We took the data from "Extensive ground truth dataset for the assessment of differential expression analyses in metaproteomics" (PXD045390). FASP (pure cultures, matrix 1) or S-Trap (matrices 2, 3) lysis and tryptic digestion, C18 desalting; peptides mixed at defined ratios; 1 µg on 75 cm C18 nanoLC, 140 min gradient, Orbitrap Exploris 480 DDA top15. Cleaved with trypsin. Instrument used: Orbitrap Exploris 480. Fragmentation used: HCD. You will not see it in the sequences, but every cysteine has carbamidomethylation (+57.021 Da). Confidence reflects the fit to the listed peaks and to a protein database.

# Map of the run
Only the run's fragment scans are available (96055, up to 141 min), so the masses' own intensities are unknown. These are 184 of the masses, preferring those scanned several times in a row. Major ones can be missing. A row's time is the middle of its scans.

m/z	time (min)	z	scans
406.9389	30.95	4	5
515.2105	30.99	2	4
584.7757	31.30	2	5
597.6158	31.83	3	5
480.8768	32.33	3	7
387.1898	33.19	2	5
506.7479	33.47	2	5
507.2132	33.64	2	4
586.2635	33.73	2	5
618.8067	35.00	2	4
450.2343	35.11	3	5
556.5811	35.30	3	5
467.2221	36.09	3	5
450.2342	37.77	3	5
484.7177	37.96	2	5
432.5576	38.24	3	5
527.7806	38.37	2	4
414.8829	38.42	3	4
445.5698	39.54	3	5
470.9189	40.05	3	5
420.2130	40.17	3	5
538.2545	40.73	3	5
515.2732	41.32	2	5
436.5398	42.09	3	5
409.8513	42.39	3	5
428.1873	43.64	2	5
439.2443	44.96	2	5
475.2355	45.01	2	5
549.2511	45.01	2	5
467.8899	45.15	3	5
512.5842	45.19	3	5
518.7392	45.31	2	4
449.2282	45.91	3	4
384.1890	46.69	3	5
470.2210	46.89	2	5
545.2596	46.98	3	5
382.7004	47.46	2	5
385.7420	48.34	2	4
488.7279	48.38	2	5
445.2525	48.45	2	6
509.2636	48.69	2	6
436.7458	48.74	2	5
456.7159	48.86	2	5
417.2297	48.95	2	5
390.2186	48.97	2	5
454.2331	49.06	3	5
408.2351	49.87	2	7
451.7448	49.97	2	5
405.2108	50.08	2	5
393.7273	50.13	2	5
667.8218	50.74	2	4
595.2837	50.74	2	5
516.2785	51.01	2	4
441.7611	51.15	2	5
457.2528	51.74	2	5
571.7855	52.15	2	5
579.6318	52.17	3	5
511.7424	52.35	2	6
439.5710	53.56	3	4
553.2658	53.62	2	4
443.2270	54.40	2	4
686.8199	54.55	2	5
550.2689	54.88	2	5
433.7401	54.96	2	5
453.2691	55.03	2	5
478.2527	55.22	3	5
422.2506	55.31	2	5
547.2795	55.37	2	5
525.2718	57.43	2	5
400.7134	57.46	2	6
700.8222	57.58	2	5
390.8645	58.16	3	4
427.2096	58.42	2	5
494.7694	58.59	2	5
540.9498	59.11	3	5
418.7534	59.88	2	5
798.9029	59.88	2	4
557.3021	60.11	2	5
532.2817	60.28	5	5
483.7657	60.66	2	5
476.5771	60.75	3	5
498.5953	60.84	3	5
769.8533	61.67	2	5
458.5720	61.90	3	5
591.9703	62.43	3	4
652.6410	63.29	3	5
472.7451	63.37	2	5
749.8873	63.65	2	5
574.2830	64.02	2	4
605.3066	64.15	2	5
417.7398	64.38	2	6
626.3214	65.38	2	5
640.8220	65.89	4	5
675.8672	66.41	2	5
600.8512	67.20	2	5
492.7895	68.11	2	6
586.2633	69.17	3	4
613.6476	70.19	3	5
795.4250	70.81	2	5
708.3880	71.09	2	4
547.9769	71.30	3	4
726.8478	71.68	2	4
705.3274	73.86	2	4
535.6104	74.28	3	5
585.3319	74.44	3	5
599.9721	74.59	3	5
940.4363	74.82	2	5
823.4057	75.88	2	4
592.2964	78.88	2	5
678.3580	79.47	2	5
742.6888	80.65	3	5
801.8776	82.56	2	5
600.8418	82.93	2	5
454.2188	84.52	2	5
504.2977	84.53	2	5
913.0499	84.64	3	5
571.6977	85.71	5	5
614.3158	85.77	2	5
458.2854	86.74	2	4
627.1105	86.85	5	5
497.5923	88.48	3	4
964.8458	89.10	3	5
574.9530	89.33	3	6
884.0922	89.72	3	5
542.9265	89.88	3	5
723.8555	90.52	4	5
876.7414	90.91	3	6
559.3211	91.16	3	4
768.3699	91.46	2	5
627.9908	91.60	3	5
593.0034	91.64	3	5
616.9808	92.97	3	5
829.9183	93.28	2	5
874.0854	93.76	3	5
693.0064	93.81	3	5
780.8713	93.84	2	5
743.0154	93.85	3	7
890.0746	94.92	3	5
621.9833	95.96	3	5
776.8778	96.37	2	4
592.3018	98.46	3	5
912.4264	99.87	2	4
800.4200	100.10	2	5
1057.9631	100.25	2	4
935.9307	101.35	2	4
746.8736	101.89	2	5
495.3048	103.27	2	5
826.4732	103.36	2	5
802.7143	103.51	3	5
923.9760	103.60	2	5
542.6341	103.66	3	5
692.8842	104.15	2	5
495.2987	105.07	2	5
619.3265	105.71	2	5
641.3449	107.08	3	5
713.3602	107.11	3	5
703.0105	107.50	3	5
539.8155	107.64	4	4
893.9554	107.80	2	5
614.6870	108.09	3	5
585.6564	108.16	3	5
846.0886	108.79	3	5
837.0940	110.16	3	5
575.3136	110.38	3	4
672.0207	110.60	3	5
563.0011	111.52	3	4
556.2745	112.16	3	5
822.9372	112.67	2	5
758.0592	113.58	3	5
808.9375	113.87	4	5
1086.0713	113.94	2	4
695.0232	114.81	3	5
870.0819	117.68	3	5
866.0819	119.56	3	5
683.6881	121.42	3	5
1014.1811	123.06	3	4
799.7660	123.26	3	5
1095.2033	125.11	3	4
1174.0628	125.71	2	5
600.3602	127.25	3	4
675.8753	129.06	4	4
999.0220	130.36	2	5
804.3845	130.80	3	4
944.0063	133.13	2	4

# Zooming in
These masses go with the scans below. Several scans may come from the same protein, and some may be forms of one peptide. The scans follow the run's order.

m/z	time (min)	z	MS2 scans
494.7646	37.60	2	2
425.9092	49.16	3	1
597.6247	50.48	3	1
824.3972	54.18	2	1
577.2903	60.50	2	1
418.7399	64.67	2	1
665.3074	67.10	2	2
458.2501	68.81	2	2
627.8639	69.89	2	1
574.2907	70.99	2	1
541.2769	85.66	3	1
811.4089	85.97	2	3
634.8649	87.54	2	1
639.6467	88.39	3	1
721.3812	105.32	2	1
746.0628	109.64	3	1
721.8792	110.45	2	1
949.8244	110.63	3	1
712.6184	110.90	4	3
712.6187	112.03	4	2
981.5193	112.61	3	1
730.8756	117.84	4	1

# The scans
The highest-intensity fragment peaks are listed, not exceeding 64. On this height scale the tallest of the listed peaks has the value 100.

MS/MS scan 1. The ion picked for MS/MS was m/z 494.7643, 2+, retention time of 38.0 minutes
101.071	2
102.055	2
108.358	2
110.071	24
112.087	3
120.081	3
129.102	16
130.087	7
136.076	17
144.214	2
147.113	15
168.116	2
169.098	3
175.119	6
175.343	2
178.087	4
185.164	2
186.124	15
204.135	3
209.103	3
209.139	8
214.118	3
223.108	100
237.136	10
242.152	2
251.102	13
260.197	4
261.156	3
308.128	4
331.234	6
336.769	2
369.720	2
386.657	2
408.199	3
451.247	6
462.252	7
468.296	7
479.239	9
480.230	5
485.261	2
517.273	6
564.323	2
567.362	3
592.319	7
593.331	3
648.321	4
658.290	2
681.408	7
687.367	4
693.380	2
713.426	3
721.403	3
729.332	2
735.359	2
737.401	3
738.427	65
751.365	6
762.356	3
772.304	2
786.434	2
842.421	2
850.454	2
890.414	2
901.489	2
What each peak is: imm H 110.071 | y_1-H2O+ 129.102 | y_1-NH3+ 130.087 | imm Y 136.076 | y_1+ 147.113 | internal NV-CO 186.124 | internal HA 209.103 | internal VH-CO 209.139 | internal NV 214.118 | a_2+ 223.108 | internal VH 237.136 | b_2+ 251.102 | y_2+ 260.197 | b_3+ 308.128 | y_3+ 331.234 | y_7++ 369.720 | internal GNVH 408.199 | y_8++ 451.247 | y_4+ 468.296 | y_5+ 567.362 | b_6+ 658.290 | y_6+ 681.408 | y_7-NH3+ 721.403 | b_7+ 729.332 | y_7+ 738.427 | b_8+ 842.421 | y_8+ 901.489
Peptide call: SYGNVHALK
Est. probability: 0.99
Protein: ATP binding component of erythritol ABC transporter (eryE, Q1M4Q7, Rhizobium johnstonii)

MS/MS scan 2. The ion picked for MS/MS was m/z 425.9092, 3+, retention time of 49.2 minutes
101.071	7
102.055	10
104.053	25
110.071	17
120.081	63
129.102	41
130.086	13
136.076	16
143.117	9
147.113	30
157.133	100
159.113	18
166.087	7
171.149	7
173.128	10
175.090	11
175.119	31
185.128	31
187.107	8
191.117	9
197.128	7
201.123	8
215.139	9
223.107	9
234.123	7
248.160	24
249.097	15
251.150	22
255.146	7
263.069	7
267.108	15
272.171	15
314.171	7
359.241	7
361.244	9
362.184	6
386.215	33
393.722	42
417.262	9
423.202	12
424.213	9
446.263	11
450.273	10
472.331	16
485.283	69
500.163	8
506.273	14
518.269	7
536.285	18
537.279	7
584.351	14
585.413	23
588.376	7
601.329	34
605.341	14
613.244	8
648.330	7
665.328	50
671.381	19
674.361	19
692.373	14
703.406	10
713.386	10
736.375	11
What each peak is: imm H 110.071 | y_1+ 175.119 | b_2+ 251.150 | y_2-NH3+ 255.146 | y_2+ 272.171 | y_3+ 386.215 | y_4+ 485.283 | b_5+ 506.273 | y_5+ 584.351 | b_6+ 605.341 | y_6+ 671.381 | b_7-H2O+ 674.361 | b_7+ 692.373
Peptide call: LHPTGVSVVNPR
Est. probability: 0.99
Protein: Uncharacterized protein (RL2173, Q1MHA1, Rhizobium johnstonii)

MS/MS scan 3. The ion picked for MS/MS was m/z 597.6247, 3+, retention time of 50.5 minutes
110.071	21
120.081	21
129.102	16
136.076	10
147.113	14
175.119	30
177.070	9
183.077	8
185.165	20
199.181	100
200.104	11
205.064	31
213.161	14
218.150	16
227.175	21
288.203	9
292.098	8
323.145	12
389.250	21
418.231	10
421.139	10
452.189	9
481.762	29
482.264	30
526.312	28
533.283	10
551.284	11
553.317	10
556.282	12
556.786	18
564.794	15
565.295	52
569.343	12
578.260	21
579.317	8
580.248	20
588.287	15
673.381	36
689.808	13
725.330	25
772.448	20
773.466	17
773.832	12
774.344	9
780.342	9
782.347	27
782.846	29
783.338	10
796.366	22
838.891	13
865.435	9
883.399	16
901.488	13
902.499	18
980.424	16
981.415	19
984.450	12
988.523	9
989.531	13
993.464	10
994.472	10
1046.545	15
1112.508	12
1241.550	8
What each peak is: imm H 110.071 | imm F 120.081 | y_1-H2O+ 129.102 | y_1+ 147.113 | a_2+ 199.181 | y_2+ 218.150 | b_2+ 227.175 | internal ANH 323.145 | y_4+ 418.231 | internal ANHE 452.189 | y_5+ 578.260 | y_12++ 689.808 | y_6+ 725.330 | y_14-NH3++ 773.832 | y_14++ 782.347 | y_14++ iso1 782.846 | y_7+ 796.366 | y_15++ 838.891 | y_8+ 883.399 | y_9+ 984.450 | y_10+ 1112.508 | y_11+ 1241.550
Peptide call: LIANHEQTSAFCAEAK as its M+1 isotope
Est. probability: 0.99
Protein: Uncharacterized protein (RL2173, Q1MHA1, Rhizobium johnstonii)

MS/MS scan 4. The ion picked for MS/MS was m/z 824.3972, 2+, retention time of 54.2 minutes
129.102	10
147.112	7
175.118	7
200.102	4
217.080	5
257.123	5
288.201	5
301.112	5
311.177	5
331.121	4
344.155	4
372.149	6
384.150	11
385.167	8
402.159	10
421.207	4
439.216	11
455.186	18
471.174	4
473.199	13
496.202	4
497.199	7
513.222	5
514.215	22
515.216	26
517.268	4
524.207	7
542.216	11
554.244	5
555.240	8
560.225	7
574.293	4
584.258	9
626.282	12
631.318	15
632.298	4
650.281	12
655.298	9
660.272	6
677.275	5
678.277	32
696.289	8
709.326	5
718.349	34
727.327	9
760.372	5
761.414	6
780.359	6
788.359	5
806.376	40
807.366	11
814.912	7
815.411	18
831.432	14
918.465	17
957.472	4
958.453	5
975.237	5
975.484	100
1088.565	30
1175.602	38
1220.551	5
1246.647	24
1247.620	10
What each peak is: y_1-H2O+ 129.102 | y_1+ 147.112 | internal GAA 200.102 | b_2+ 217.080 | internal QQ 257.123 | internal DGGA 301.112 | b_4+ 331.121 | b_5-H2O+ 384.150 | b_5+ 402.159 | b_6-H2O+ 455.186 | b_6+ 473.199 | y_4+ 517.268 | b_7-H2O+ 542.216 | b_7+ 560.225 | y_5+ 574.293 | y_6+ 631.318 | b_8-H2O+ 655.298 | y_7+ 718.349 | y_8+ 831.432 | y_9+ 918.465 | y_10-H2O+ 957.472 | y_10-NH3+ 958.453 | y_10+ 975.484 | y_11+ 1088.565 | y_12+ 1175.602 | y_13+ 1246.647
Peptide call: TDGGAASIGSLSGGNQQK
Est. probability: 0.99
Protein: ATP binding component of erythritol ABC transporter (eryE, Q1M4Q7, Rhizobium johnstonii)

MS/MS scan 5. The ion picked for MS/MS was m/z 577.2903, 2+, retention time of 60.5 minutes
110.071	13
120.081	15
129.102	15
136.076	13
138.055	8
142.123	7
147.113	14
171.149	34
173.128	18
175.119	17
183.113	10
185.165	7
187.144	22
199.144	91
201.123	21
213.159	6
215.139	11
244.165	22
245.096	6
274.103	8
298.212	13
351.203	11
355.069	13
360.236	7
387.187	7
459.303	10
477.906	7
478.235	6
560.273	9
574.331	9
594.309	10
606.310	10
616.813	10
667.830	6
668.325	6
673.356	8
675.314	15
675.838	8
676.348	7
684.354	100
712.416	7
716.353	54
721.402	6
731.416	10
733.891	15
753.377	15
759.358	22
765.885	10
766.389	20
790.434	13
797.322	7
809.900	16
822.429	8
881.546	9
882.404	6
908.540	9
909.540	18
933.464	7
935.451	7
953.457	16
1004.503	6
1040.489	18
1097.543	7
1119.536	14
What each peak is: imm F 120.081 | y_1-H2O+ 129.102 | y_1+ 147.113 | a_2+ 173.128 | b_2-H2O+ 183.113 | b_2+ 201.123 | a_3+ 244.165 | y_6+ 606.310 | y_7+ 753.377 | y_9-H2O+ 935.451 | y_9+ 953.457 | y_10+ 1040.489
Peptide call: ISAEFGSDVTK
Est. probability: 0.99
Protein: ATP binding component of erythritol ABC transporter (eryE, Q1M4Q7, Rhizobium johnstonii)
Probable second peptide in the scan: ITPAHDFNDFDVGKR/3 at m/z 577.95, with y_1+ 175.119 | b_2+ 215.139 | y_3+ 360.236 | y_4+ 459.303 | y_5+ 574.331 | y_6+ 721.402 | y_9+ 1097.543

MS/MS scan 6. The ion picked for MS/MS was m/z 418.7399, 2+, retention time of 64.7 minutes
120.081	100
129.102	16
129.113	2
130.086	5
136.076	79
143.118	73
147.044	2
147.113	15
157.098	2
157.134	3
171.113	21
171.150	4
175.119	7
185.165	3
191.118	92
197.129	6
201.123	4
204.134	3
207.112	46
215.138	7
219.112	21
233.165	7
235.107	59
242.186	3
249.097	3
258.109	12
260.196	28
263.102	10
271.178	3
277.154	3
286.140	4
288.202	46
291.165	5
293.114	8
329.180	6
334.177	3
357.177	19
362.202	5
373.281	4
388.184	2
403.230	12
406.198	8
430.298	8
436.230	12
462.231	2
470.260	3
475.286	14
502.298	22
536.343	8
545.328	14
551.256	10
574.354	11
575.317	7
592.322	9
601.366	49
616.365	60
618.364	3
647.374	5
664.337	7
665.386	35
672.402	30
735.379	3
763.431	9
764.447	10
What each peak is: imm R 129.113 | imm Y 136.076 | y_1+ 175.119 | a_2+ 207.112 | b_2+ 235.107 | y_2-NH3+ 271.178 | y_2+ 288.202 | b_3+ 334.177 | y_3+ 403.230 | y_4+ 502.298 | y_5+ 601.366 | y_6+ 672.402
Peptide call: YAVVDLR as its M+1 isotope
Est. probability: 0.99
Protein: Acid tolerance regulatory protein ActR (actR, Q1MNA7, Rhizobium johnstonii)

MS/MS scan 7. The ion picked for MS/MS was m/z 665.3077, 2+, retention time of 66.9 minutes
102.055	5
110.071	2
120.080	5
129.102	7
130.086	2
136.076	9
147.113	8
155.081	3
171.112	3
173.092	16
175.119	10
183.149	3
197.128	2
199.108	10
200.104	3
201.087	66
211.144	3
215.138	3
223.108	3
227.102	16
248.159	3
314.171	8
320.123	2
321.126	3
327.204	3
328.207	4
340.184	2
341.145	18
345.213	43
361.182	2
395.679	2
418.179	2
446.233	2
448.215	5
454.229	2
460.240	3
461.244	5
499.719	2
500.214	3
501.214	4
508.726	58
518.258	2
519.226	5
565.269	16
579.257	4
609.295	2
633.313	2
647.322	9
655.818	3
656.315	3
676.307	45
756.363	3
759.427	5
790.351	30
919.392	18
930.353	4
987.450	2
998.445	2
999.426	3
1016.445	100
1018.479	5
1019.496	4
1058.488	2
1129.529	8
What each peak is: imm E 102.055 | a_2+ 173.092 | y_1+ 175.119 | internal LP-CO 183.149 | internal PE-CO 199.108 | b_2+ 201.087 | internal LP 211.144 | internal PE 227.102 | b_3+ 314.171 | internal ELP 340.184 | internal PEN 341.145 | y_3+ 361.182 | y_7++ 395.679 | y_4+ 448.215 | internal LPEN 454.229 | y_9-H2O++ 499.719 | y_9-NH3++ 500.214 | y_9++ 508.726 | y_10++ 565.269 | y_5+ 579.257 | y_6+ 676.307 | y_7+ 790.351 | y_8+ 919.392 | y_9-NH3+ 999.426 | y_9+ 1016.445 | y_10+ 1129.529
Peptide call: AELPENPMSADR
Est. probability: 0.99
Protein: Acid tolerance regulatory protein ActR (actR, Q1MNA7, Rhizobium johnstonii)

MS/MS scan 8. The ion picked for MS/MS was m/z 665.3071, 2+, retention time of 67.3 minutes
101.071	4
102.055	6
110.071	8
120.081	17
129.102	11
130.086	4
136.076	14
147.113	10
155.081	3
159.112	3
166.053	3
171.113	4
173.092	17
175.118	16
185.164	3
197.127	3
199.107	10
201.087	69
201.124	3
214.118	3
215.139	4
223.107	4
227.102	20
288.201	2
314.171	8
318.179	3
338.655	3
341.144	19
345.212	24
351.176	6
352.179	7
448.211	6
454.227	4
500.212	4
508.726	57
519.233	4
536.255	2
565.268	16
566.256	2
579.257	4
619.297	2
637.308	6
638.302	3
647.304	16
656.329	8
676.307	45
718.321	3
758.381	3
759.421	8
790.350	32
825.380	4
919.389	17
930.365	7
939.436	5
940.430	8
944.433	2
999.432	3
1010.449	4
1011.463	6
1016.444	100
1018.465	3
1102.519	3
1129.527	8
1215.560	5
The same precursor as scan 7 and at about the same time. Recurring here: that scan's y_5+, y_6+, y_7+, y_8+, y_9+, y_9++, y_10+ and y_10++.
What each peak is: imm E 102.055 | a_2+ 173.092 | y_1+ 175.118 | internal PE-CO 199.107 | b_2+ 201.087 | internal PE 227.102 | b_3+ 314.171 | y_6++ 338.655 | internal PEN 341.144 | y_4+ 448.211 | internal LPEN 454.227 | y_9-NH3++ 500.212 | y_9++ 508.726 | y_10++ 565.268 | y_5+ 579.257 | y_6+ 676.307 | y_7+ 790.350 | y_8+ 919.389 | y_9+ 1016.444 | y_10+ 1129.527
Peptide call: AELPENPMSADR
Est. probability: 0.99
Protein: Acid tolerance regulatory protein ActR (actR, Q1MNA7, Rhizobium johnstonii)

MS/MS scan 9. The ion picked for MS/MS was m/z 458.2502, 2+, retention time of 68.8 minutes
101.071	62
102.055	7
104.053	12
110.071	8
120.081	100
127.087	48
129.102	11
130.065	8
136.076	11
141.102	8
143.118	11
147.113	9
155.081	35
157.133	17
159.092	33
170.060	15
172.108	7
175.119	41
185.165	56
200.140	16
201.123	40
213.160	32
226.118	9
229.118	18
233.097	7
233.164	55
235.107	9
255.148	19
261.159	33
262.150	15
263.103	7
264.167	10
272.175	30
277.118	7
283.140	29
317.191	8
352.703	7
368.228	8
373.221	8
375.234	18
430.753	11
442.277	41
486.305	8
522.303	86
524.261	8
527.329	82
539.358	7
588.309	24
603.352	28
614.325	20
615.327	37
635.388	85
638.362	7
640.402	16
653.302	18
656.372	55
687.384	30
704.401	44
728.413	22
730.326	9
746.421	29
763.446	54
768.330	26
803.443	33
What each peak is: y_1+ 175.119 | a_2+ 201.123 | b_2+ 229.118 | y_5+ 588.309 | y_6+ 687.384
Peptide call: DLVNDAIR
Est. probability: 0.50
Protein: ATP binding component of erythritol ABC transporter (eryE, Q1M4Q7, Rhizobium johnstonii), if the peptide is right

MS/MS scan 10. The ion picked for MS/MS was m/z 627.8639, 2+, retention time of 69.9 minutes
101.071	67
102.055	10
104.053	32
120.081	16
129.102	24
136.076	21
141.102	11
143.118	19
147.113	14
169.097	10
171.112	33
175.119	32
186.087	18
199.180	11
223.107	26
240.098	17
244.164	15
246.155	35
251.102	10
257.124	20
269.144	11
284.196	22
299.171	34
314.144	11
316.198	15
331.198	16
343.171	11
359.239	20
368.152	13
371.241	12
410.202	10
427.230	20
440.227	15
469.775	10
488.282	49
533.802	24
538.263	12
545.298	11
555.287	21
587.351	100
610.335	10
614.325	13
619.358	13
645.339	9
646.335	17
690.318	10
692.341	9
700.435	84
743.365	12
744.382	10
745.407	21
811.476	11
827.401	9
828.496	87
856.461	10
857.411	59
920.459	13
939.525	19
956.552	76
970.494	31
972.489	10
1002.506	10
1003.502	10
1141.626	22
What each peak is: imm Q 101.071 | imm E 102.055 | a_2+ 143.118 | b_2+ 171.112 | y_1+ 175.119 | internal GQ 186.087 | y_2+ 246.155 | internal QQ 257.124 | b_3+ 299.171 | internal GQQ 314.144 | y_3+ 359.239 | b_4-NH3+ 410.202 | b_4+ 427.230 | y_8-H2O++ 469.775 | y_4+ 488.282 | y_9-H2O++ 533.802 | b_5-NH3+ 538.263 | b_5+ 555.287 | y_5+ 587.351 | y_6+ 700.435 | y_7+ 828.496 | y_8-NH3+ 939.525 | y_8+ 956.552 | y_10+ 1141.626
Peptide call: LGQQQIVEIAR
Est. probability: 0.99
Protein: ATP binding component of erythritol ABC transporter (eryE, Q1M4Q7, Rhizobium johnstonii)
Probable second peptide in the scan: LGIINENEPVR/2 at m/z 627.35, with b_3+ 284.196 | y_3+ 371.241 | y_5+ 614.325 | y_6+ 743.365 | y_7+ 857.411 | y_8+ 970.494

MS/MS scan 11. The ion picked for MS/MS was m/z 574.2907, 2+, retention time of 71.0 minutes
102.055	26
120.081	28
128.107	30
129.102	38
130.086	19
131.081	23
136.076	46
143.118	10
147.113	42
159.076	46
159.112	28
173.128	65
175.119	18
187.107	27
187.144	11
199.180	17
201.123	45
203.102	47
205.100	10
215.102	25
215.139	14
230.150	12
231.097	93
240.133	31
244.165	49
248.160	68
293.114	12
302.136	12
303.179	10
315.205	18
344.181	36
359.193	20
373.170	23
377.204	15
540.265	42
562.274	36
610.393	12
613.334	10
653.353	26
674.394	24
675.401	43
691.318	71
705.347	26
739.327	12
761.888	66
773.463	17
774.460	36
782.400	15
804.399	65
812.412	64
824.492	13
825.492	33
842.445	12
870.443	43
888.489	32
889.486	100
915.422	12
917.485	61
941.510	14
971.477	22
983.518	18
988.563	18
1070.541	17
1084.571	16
What each peak is: imm E 102.055 | y_1+ 175.119 | a_2+ 203.102 | b_2+ 231.097 | y_3+ 303.179 | b_3+ 344.181 | y_5+ 562.274 | y_6+ 691.318 | y_7+ 804.399 | y_8+ 917.485
Peptide call: TELLECVAGR
Est. probability: 0.99
Protein: ATP binding component of erythritol ABC transporter (eryE, Q1M4Q7, Rhizobium johnstonii)
Probable second peptide in the scan: VTILRDDGAEIYETK/3 at m/z 574.97, with y_1+ 147.113 | b_2+ 201.123 | y_2+ 248.160 | y_3+ 377.204 | y_4+ 540.265 | y_5+ 653.353 | b_9+ 941.510 | b_10+ 1070.541

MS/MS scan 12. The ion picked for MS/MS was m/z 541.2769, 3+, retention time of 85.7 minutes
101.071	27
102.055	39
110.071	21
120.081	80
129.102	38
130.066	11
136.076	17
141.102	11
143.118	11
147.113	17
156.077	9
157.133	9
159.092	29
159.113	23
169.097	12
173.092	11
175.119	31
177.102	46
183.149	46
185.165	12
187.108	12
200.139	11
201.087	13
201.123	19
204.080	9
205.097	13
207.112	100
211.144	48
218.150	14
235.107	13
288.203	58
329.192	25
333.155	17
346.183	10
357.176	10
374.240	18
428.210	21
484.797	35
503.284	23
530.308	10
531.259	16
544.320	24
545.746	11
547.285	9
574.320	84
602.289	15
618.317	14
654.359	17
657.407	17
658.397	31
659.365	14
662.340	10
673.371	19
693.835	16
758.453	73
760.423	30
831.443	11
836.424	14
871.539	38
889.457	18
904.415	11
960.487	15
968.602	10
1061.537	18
What each peak is: imm Q 101.071 | imm E 102.055 | imm F 120.081 | y_1-H2O+ 129.102 | y_1+ 147.113 | y_3++ 159.113 | a_2+ 177.102 | y_2-H2O+ 200.139 | y_2-NH3+ 201.123 | b_2+ 205.097 | y_2+ 218.150 | b_3+ 333.155 | internal QVE 357.176 | y_4+ 374.240 | y_5+ 503.284 | y_6+ 574.320 | y_8+ 760.423 | y_9+ 889.457 | y_11+ 1061.537
Peptide call: GFQVETAESVAEGVAK
Est. probability: 0.99
Protein: Acid tolerance regulatory protein ActR (actR, Q1MNA7, Rhizobium johnstonii)
Probable second peptide in the scan: LPITILQQR/2 at m/z 541.34, with y_1+ 175.119 | b_2+ 211.144 | y_4+ 544.320 | y_5+ 657.407 | y_6+ 758.453 | y_7+ 871.539

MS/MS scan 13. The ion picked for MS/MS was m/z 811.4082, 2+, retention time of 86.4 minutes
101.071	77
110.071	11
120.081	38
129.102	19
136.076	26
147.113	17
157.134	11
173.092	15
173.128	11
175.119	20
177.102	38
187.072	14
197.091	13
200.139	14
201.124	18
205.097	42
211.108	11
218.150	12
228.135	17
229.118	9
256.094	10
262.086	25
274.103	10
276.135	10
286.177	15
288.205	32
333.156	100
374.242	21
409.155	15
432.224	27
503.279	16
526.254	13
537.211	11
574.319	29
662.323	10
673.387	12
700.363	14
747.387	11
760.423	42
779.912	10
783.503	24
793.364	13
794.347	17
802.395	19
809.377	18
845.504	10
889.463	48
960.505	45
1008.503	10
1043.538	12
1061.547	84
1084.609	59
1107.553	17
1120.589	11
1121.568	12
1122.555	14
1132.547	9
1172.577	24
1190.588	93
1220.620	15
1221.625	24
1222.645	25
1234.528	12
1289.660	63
Same neutral mass as scan 12, at another charge. The peaks in common include that scan's y_1+, y_2+, y_4+, y_5+, y_6+, y_8+, y_9+ and y_11+.
What each peak is: imm Q 101.071 | imm F 120.081 | y_1-H2O+ 129.102 | y_1+ 147.113 | internal TA 173.092 | a_2+ 177.102 | internal EG 187.072 | y_2-H2O+ 200.139 | y_2-NH3+ 201.124 | b_2+ 205.097 | internal VE-H2O 211.108 | y_2+ 218.150 | internal QV 228.135 | internal VE 229.118 | internal FQ 276.135 | b_3+ 333.156 | y_4+ 374.242 | b_4+ 432.224 | y_5+ 503.279 | y_6+ 574.319 | y_7+ 673.387 | y_14-H2O++ 700.363 | y_8+ 760.423 | precursor-H2O++ 802.395 | y_9+ 889.463 | y_10+ 960.505 | y_11-H2O+ 1043.538 | y_11+ 1061.547 | y_12-H2O+ 1172.577 | y_12+ 1190.588 | y_13+ 1289.660
Peptide call: GFQVETAESVAEGVAK
Est. probability: 0.99
Protein: Acid tolerance regulatory protein ActR (actR, Q1MNA7, Rhizobium johnstonii)

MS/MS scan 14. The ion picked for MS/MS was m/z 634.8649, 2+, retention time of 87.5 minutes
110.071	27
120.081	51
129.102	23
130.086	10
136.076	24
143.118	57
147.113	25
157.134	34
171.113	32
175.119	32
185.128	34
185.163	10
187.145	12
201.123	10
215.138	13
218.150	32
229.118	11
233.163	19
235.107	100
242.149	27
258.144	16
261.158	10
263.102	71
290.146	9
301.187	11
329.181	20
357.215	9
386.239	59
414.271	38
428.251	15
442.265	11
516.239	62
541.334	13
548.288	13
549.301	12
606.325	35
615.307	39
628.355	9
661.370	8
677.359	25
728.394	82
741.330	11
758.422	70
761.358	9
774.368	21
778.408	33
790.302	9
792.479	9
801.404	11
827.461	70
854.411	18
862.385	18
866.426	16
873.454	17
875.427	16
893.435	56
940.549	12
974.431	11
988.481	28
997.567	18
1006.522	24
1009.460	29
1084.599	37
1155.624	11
What each peak is: a_2+ 157.134 | y_1+ 175.119 | b_2+ 185.128 | internal SGL 258.144 | y_2+ 290.146 | a_4+ 301.187 | b_4+ 329.181 | internal SGLV 357.215 | a_5+ 414.271 | b_5+ 442.265 | y_4+ 516.239 | b_6+ 541.334 | y_5+ 615.307 | y_6+ 728.394 | y_7+ 827.461 | y_8+ 940.549 | y_9+ 997.567 | y_10+ 1084.599
Peptide call: IASGLVLVPEDR
Est. probability: 0.99
Protein: ATP binding component of erythritol ABC transporter (eryE, Q1M4Q7, Rhizobium johnstonii)
Probable second peptide in the scan: DFLDTAGYPAAK/2 at m/z 634.81, with y_1+ 147.113 | y_2+ 218.150 | b_2+ 263.102 | y_4+ 386.239 | y_5+ 549.301 | y_6+ 606.325 | y_7+ 677.359 | y_8+ 778.408 | y_9+ 893.435 | y_10+ 1006.522

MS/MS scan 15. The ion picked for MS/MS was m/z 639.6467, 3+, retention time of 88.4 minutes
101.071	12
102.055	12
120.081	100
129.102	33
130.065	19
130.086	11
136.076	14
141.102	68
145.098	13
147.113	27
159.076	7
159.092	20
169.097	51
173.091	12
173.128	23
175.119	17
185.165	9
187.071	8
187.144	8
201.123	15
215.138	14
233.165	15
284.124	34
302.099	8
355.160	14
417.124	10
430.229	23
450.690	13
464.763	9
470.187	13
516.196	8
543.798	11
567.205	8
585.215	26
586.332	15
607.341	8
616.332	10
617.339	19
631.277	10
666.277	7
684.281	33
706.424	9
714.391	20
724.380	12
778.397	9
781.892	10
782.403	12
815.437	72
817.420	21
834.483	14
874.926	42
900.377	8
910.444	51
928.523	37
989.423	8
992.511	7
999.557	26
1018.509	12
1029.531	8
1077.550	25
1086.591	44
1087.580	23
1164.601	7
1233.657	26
What each peak is: imm Q 101.071 | imm E 102.055 | imm F 120.081 | y_1-H2O+ 129.102 | y_1-NH3+ 130.086 | a_2+ 141.102 | y_1+ 147.113 | internal SA 159.076 | b_2+ 169.097 | internal AD 187.071 | internal LT-CO 187.144 | internal LT 215.138 | b_3+ 284.124 | internal DAD 302.099 | b_4+ 355.160 | internal DADD 417.124 | y_4+ 430.229 | y_8++ 464.763 | b_5+ 470.187 | y_10++ 543.798 | b_6-H2O+ 567.205 | b_6+ 585.215 | y_5+ 586.332 | y_11++ 617.339 | b_7-H2O+ 666.277 | b_7+ 684.281 | y_6+ 714.391 | y_13++ 724.380 | y_14++ 781.892 | y_7+ 815.437 | y_15++ 817.420 | y_16++ 874.926 | b_9-H2O+ 900.377 | y_17++ 910.444 | y_8+ 928.523 | b_10+ 989.423 | y_9+ 999.557 | y_10+ 1086.591 | y_11+ 1233.657
Peptide call: PADADDVFSALTQRPGEK
Est. probability: 0.99
Protein: Acid tolerance regulatory protein ActR (actR, Q1MNA7, Rhizobium johnstonii)

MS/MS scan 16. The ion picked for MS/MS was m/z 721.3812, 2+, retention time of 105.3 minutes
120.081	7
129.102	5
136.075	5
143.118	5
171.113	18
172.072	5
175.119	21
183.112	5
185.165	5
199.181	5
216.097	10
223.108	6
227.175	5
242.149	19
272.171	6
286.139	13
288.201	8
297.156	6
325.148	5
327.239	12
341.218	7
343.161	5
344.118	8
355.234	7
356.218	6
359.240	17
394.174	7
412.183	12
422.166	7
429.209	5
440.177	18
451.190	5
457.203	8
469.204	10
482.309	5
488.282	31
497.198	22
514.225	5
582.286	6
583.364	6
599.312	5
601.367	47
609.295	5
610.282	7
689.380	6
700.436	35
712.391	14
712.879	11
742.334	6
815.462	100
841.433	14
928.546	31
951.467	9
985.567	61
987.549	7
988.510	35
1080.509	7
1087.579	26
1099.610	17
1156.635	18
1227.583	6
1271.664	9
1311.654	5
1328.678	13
What each peak is: a_2+ 143.118 | b_2+ 171.113 | internal GN 172.072 | y_1+ 175.119 | b_3+ 286.139 | y_2+ 288.201 | b_4-H2O+ 325.148 | b_4+ 343.161 | internal GDGN 344.118 | y_3+ 359.240 | a_5+ 429.209 | b_5-NH3+ 440.177 | b_5+ 457.203 | y_4+ 488.282 | b_6-NH3+ 497.198 | b_6+ 514.225 | y_5+ 601.367 | b_7-H2O+ 609.295 | b_7-NH3+ 610.282 | y_6+ 700.436 | precursor-NH3++ 712.879 | b_8+ 742.334 | y_7+ 815.462 | y_8+ 928.546 | y_9+ 985.567 | y_10+ 1099.610 | y_11+ 1156.635 | y_12+ 1271.664 | y_13-NH3+ 1311.654 | y_13+ 1328.678
Peptide call: LGDGNGLDVIEAIR
Est. probability: 0.90
Protein: Acid tolerance regulatory protein ActR (actR, Q1MNA7, Rhizobium johnstonii)

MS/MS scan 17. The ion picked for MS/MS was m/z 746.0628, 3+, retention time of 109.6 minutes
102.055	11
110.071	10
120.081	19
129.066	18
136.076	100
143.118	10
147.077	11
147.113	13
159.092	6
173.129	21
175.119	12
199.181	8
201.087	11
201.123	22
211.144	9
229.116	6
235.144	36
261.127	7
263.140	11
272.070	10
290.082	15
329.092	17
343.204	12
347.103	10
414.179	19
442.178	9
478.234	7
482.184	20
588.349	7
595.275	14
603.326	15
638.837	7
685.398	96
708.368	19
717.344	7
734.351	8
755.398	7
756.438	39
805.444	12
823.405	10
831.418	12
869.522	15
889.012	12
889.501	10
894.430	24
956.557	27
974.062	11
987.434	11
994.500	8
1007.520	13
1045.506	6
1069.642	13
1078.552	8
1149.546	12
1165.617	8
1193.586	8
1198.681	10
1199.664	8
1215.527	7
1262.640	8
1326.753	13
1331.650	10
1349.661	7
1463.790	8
What each peak is: a_1+ 102.055 | imm H 110.071 | y_1+ 175.119 | b_2-H2O+ 272.070 | b_2+ 290.082 | b_3-H2O+ 329.092 | y_6++ 343.204 | b_3+ 347.103 | b_4-H2O+ 442.178 | y_5+ 588.349 | y_6+ 685.398 | y_7+ 756.438 | y_8+ 869.522 | y_16++ 889.012 | y_9+ 956.557 | y_18++ 974.062 | y_10+ 1069.642 | b_10-H2O+ 1149.546 | y_11+ 1198.681 | b_11-H2O+ 1262.640 | y_12+ 1326.753 | b_12-H2O+ 1349.661 | y_13+ 1463.790
Peptide call: ECGISIIHQELSLAPNLSVR
Est. probability: 0.99
Protein: ATP binding component of erythritol ABC transporter (eryE, Q1M4Q7, Rhizobium johnstonii)
Probable second peptide in the scan: AEVDALADALDYAR/2 at m/z 746.86, with b_2+ 201.087 | y_6+ 708.368 | y_8+ 894.430 | y_9+ 1007.520 | y_10+ 1078.552 | y_11+ 1193.586

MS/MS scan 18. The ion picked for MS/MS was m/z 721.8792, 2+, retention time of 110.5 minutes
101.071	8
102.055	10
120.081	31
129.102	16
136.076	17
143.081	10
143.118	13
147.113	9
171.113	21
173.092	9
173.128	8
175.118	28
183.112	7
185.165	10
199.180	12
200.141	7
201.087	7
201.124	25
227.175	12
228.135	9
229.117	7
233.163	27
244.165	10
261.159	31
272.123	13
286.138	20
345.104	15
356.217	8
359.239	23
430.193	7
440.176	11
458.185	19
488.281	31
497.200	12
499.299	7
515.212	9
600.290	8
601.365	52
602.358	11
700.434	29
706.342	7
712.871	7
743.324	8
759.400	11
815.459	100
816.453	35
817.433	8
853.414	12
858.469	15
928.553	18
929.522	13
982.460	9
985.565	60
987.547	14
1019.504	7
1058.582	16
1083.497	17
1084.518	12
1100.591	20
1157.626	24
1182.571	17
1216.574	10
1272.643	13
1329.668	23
Compared with scan 16, the neutral mass is about 1.00 Da heavier. Shared peaks include that scan's y_1+, y_3+, y_4+, y_5+, y_6+, y_7+, y_8+ and y_9+. Shifted by that mass: that scan's b_6+ to 515.212, b_8+ to 743.324, y_10+ to 1100.591, y_11+ to 1157.626, y_12+ to 1272.643.
What each peak is: imm E 102.055 | a_2+ 143.118 | b_2+ 171.113 | internal EA-CO 173.092 | y_1+ 175.118 | internal EA 201.087 | internal LD-CO 201.124 | internal LD 229.117 | b_3+ 286.138 | internal GDGN(deam) 345.104 | y_3+ 359.239 | a_5+ 430.193 | b_5-H2O+ 440.176 | b_5+ 458.185 | y_4+ 488.281 | b_6-H2O+ 497.200 | b_6+ 515.212 | y_5+ 601.365 | y_6+ 700.434 | precursor-H2O++ 712.871 | b_8+ 743.324 | y_7+ 815.459 | y_8+ 928.553 | y_9+ 985.565 | b_11+ 1084.518 | y_10+ 1100.591 | y_11+ 1157.626 | y_12+ 1272.643 | y_13+ 1329.668
Peptide call: LGDGN(deam)GLDVIEAIR
Est. probability: 0.99
Protein: Acid tolerance regulatory protein ActR (actR, Q1MNA7, Rhizobium johnstonii)

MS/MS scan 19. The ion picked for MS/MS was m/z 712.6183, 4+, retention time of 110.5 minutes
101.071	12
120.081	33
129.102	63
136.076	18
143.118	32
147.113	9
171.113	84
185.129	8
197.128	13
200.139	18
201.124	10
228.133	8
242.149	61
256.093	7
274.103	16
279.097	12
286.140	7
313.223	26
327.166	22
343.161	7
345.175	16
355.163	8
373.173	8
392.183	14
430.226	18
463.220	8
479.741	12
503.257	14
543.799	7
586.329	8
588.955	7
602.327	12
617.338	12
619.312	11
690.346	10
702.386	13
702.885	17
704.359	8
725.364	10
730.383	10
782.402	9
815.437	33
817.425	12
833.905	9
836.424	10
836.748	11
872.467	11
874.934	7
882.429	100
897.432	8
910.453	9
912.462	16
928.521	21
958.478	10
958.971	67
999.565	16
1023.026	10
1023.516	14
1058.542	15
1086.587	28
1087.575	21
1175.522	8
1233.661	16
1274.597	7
Relative to scan 15, this peptide measures about 930.53 Da heavier. Shared peaks include that scan's y_9+, y_10+, y_10++, y_11+, y_11++, y_15++, y_16++ and y_17++.
What each peak is: imm Q 101.071 | imm F 120.081 | y_1-H2O+ 129.102 | imm Y 136.076 | a_2+ 143.118 | y_1+ 147.113 | b_2+ 171.113 | internal AK 200.139 | internal GAV 228.133 | b_3+ 242.149 | internal DY 279.097 | internal AVD 286.140 | internal LAK 313.223 | internal GAVD 343.161 | internal PADA 355.163 | internal DYL 392.183 | y_4+ 430.226 | internal DYLA 463.220 | y_10++ 543.799 | y_5+ 586.329 | y_11++ 617.338 | b_6+ 619.312 | y_7+ 815.437 | y_15++ 817.425 | y_23+++ 836.424 | y_16++ 874.934 | y_17++ 910.453 | y_8+ 928.521 | y_18++ 958.971 | y_9+ 999.565 | y_19++ 1023.026 | y_20++ 1058.542 | y_10+ 1086.587 | y_11+ 1233.661
Peptide call: LGAVDYLAKPADADDVFSALTQRPGEK
Est. probability: 0.99
Protein: Acid tolerance regulatory protein ActR (actR, Q1MNA7, Rhizobium johnstonii)
Probable second peptide in the scan: ALIDQGVDILTQHTDTTAPMQVAEQR/4 at m/z 713.61, with b_2+ 185.129 | y_4+ 503.257 | y_5+ 602.327 | y_6+ 730.383 | y_8+ 958.478

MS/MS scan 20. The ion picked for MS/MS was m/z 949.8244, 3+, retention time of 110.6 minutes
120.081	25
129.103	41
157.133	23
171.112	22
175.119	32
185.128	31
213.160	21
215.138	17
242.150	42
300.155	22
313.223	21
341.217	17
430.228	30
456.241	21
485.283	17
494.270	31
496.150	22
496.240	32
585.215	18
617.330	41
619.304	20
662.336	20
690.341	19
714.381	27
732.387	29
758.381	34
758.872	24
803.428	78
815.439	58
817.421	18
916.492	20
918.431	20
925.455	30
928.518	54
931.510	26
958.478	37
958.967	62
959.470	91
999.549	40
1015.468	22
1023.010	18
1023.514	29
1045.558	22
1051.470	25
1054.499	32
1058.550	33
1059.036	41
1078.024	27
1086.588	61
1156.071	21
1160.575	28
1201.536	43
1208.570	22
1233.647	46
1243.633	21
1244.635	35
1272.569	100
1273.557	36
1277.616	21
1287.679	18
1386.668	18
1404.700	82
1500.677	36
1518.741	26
Same neutral mass as scan 19, in a different charge state and at about the same time. Recurring here: that scan's y_9+, y_10+, y_11+, y_11++, y_15++, y_18++, y_19++ and y_20++.
What each peak is: imm F 120.081 | y_1-H2O+ 129.103 | internal LA-CO 157.133 | b_2+ 171.112 | internal LA 185.128 | internal LT 215.138 | b_3+ 242.150 | a_4+ 313.223 | b_4+ 341.217 | y_4+ 430.228 | b_5+ 456.241 | internal PADADD 585.215 | y_11++ 617.330 | b_6+ 619.304 | y_6+ 714.381 | b_7+ 732.387 | b_15++ 758.381 | b_8+ 803.428 | y_7+ 815.439 | y_15++ 817.421 | y_8+ 928.518 | b_9+ 931.510 | y_18++ 958.967 | y_18++ iso1 959.470 | y_9+ 999.549 | y_19++ 1023.010 | y_19++ iso1 1023.514 | y_20++ 1058.550 | b_21-NH3++ 1059.036 | y_10+ 1086.588 | y_11+ 1233.647
Peptide call: LGAVDYLAKPADADDVFSALTQRPGEK
Est. probability: 0.99
Protein: Acid tolerance regulatory protein ActR (actR, Q1MNA7, Rhizobium johnstonii)
Probable second peptide in the scan: ELGVDIAM(ox)ECTGIFTAR/2 at m/z 949.95, with y_1+ 175.119 | b_3+ 300.155 | y_4+ 494.270 | y_8+ 925.455 | y_9+ 1054.499 | y_10+ 1201.536 | y_11+ 1272.569 | y_13+ 1500.677

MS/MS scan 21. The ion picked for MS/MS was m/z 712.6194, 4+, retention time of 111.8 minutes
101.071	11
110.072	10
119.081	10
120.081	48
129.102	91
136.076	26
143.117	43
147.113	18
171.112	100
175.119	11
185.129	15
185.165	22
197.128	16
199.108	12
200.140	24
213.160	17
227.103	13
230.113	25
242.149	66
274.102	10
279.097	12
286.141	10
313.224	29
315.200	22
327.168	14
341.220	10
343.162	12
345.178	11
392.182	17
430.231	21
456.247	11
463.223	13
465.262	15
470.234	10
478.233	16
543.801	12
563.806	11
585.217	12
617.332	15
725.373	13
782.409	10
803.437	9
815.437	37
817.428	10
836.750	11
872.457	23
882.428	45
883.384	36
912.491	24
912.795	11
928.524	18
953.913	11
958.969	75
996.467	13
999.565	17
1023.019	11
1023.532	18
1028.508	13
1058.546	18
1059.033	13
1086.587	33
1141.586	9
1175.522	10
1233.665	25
The same neutral mass as scan 20, in a different charge state. Shared peaks include scan 20's y_9+, y_10+, y_11+, y_11++, y_15++, y_18++, y_19++ and y_20++.
What each peak is: imm Q 101.071 | imm F 120.081 | y_1-H2O+ 129.102 | imm Y 136.076 | a_2+ 143.117 | y_1+ 147.113 | b_2+ 171.112 | internal LA 185.129 | internal AK 200.140 | internal TQ 230.113 | b_3+ 242.149 | internal DY 279.097 | internal AVD 286.141 | a_4+ 313.224 | b_4+ 341.220 | internal GAVD 343.162 | internal DYL 392.182 | y_4+ 430.231 | b_5+ 456.247 | internal DYLA 463.223 | y_10++ 543.801 | internal PADADD 585.217 | y_11++ 617.332 | b_8+ 803.437 | y_7+ 815.437 | y_15++ 817.428 | y_8+ 928.524 | y_18++ 958.969 | y_9+ 999.565 | y_19++ 1023.019 | y_20++ 1058.546 | b_21-NH3++ 1059.033 | y_10+ 1086.587 | y_11+ 1233.665
Peptide call: LGAVDYLAKPADADDVFSALTQRPGEK
Est. probability: 0.99
Protein: Acid tolerance regulatory protein ActR (actR, Q1MNA7, Rhizobium johnstonii)

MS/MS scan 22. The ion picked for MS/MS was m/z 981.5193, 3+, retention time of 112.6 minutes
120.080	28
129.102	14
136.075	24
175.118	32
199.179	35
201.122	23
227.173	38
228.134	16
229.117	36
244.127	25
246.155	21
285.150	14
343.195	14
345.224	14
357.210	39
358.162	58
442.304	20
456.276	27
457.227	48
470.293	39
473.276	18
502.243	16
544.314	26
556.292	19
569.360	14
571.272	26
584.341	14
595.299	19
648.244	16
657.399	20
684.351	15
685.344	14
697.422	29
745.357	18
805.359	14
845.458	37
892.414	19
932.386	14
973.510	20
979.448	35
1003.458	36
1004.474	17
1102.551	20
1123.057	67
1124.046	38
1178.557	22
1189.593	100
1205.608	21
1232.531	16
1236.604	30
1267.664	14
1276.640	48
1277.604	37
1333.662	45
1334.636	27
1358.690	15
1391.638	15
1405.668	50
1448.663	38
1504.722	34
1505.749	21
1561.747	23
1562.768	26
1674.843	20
What each peak is: imm F 120.080 | y_1+ 175.118 | a_2+ 199.179 | internal LS 201.122 | b_2+ 227.173 | internal VQ 228.134 | internal LD 229.117 | internal SGV 244.127 | y_2+ 246.155 | internal SGVV 343.195 | internal LSGV 357.210 | b_5+ 470.293 | b_6+ 569.360 | y_11++ 595.299 | b_7+ 697.422 | y_7+ 745.357 | y_8+ 892.414 | y_9+ 979.448 | y_22++ 1123.057 | y_23-NH3++ 1178.557 | y_11+ 1189.593 | y_24++ 1236.604 | b_13+ 1267.664 | y_12+ 1276.640 | y_13+ 1333.662 | y_14+ 1448.663 | y_15+ 1561.747 | y_16+ 1674.843
Peptide call: ILSGVVQPSSGEIILDGSPISFSSSTHAR as its M+1 isotope
Est. probability: 0.99
Protein: ATP binding component of erythritol ABC transporter (eryE, Q1M4Q7, Rhizobium johnstonii)

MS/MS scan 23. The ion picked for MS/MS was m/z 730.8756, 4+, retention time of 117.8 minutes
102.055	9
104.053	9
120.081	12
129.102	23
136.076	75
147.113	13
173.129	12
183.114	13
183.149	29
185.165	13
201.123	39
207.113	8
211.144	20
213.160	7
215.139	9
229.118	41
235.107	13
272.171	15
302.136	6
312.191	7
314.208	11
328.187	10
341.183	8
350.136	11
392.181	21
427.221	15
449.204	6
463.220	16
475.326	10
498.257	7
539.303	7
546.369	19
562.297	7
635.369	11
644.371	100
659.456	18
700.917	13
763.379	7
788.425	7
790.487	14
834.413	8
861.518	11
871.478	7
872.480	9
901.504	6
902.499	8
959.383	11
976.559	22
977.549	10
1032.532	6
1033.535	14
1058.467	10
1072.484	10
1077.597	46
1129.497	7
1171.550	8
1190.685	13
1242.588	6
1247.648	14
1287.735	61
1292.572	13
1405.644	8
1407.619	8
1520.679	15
What each peak is: -
Peptide call: unassigned

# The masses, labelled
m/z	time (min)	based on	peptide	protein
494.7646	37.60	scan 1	SYGNVHALK	eryE
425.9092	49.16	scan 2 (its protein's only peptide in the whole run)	LHPTGVSVVNPR	Uncharacterized protein (Q1MHA1) (rests on one peptide)
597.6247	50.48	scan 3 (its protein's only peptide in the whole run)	LIANHEQTSAFCAEAK as its M+1 isotope	Uncharacterized protein (Q1MHA1) (rests on one peptide)
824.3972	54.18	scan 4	TDGGAASIGSLSGGNQQK	eryE
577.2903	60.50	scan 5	ISAEFGSDVTK	eryE
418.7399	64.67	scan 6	YAVVDLR as its M+1 isotope	actR
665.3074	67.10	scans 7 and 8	AELPENPMSADR	actR
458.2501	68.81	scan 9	DLVNDAIR (only a guess)	eryE, if the peptide is right
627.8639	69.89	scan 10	LGQQQIVEIAR	eryE
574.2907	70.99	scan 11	TELLECVAGR	eryE
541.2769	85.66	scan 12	GFQVETAESVAEGVAK	actR
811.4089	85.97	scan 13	GFQVETAESVAEGVAK	actR
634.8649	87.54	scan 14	IASGLVLVPEDR	eryE
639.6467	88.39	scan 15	PADADDVFSALTQRPGEK	actR
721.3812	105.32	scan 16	LGDGNGLDVIEAIR	actR
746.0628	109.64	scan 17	ECGISIIHQELSLAPNLSVR	eryE
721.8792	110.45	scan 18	LGDGN(deam)GLDVIEAIR	actR
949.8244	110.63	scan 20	LGAVDYLAKPADADDVFSALTQRPGEK	actR
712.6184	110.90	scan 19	LGAVDYLAKPADADDVFSALTQRPGEK	actR
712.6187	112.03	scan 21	LGAVDYLAKPADADDVFSALTQRPGEK	actR
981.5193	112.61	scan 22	ILSGVVQPSSGEIILDGSPISFSSSTHAR as its M+1 isotope	eryE
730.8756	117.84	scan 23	no label	-

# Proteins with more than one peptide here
- Scans 1, 4, 5, 10, 11, 14, 17 and 22: 8 peptides of ATP binding component of erythritol ABC transporter (eryE, Q1M4Q7, Rhizobium johnstonii). These scans cover residues 24-32, 60-108, 154-164, 310-319, 343-354, 403-420 and 490-500 of its 514 residues. Scan 9 may belong here too.
- Scans 2 and 3: 2 peptides of Uncharacterized protein (RL2173, Q1MHA1, Rhizobium johnstonii). These scans cover residues 52-67 and 95-106 of its 118 residues.
- Scans 6, 7, 8, 12, 13, 15, 16, 18, 19, 20 and 21: 6 peptides of Acid tolerance regulatory protein ActR (actR, Q1MNA7, Rhizobium johnstonii). These scans cover residues 44-59, 67-87 and 113-151 of its 192 residues.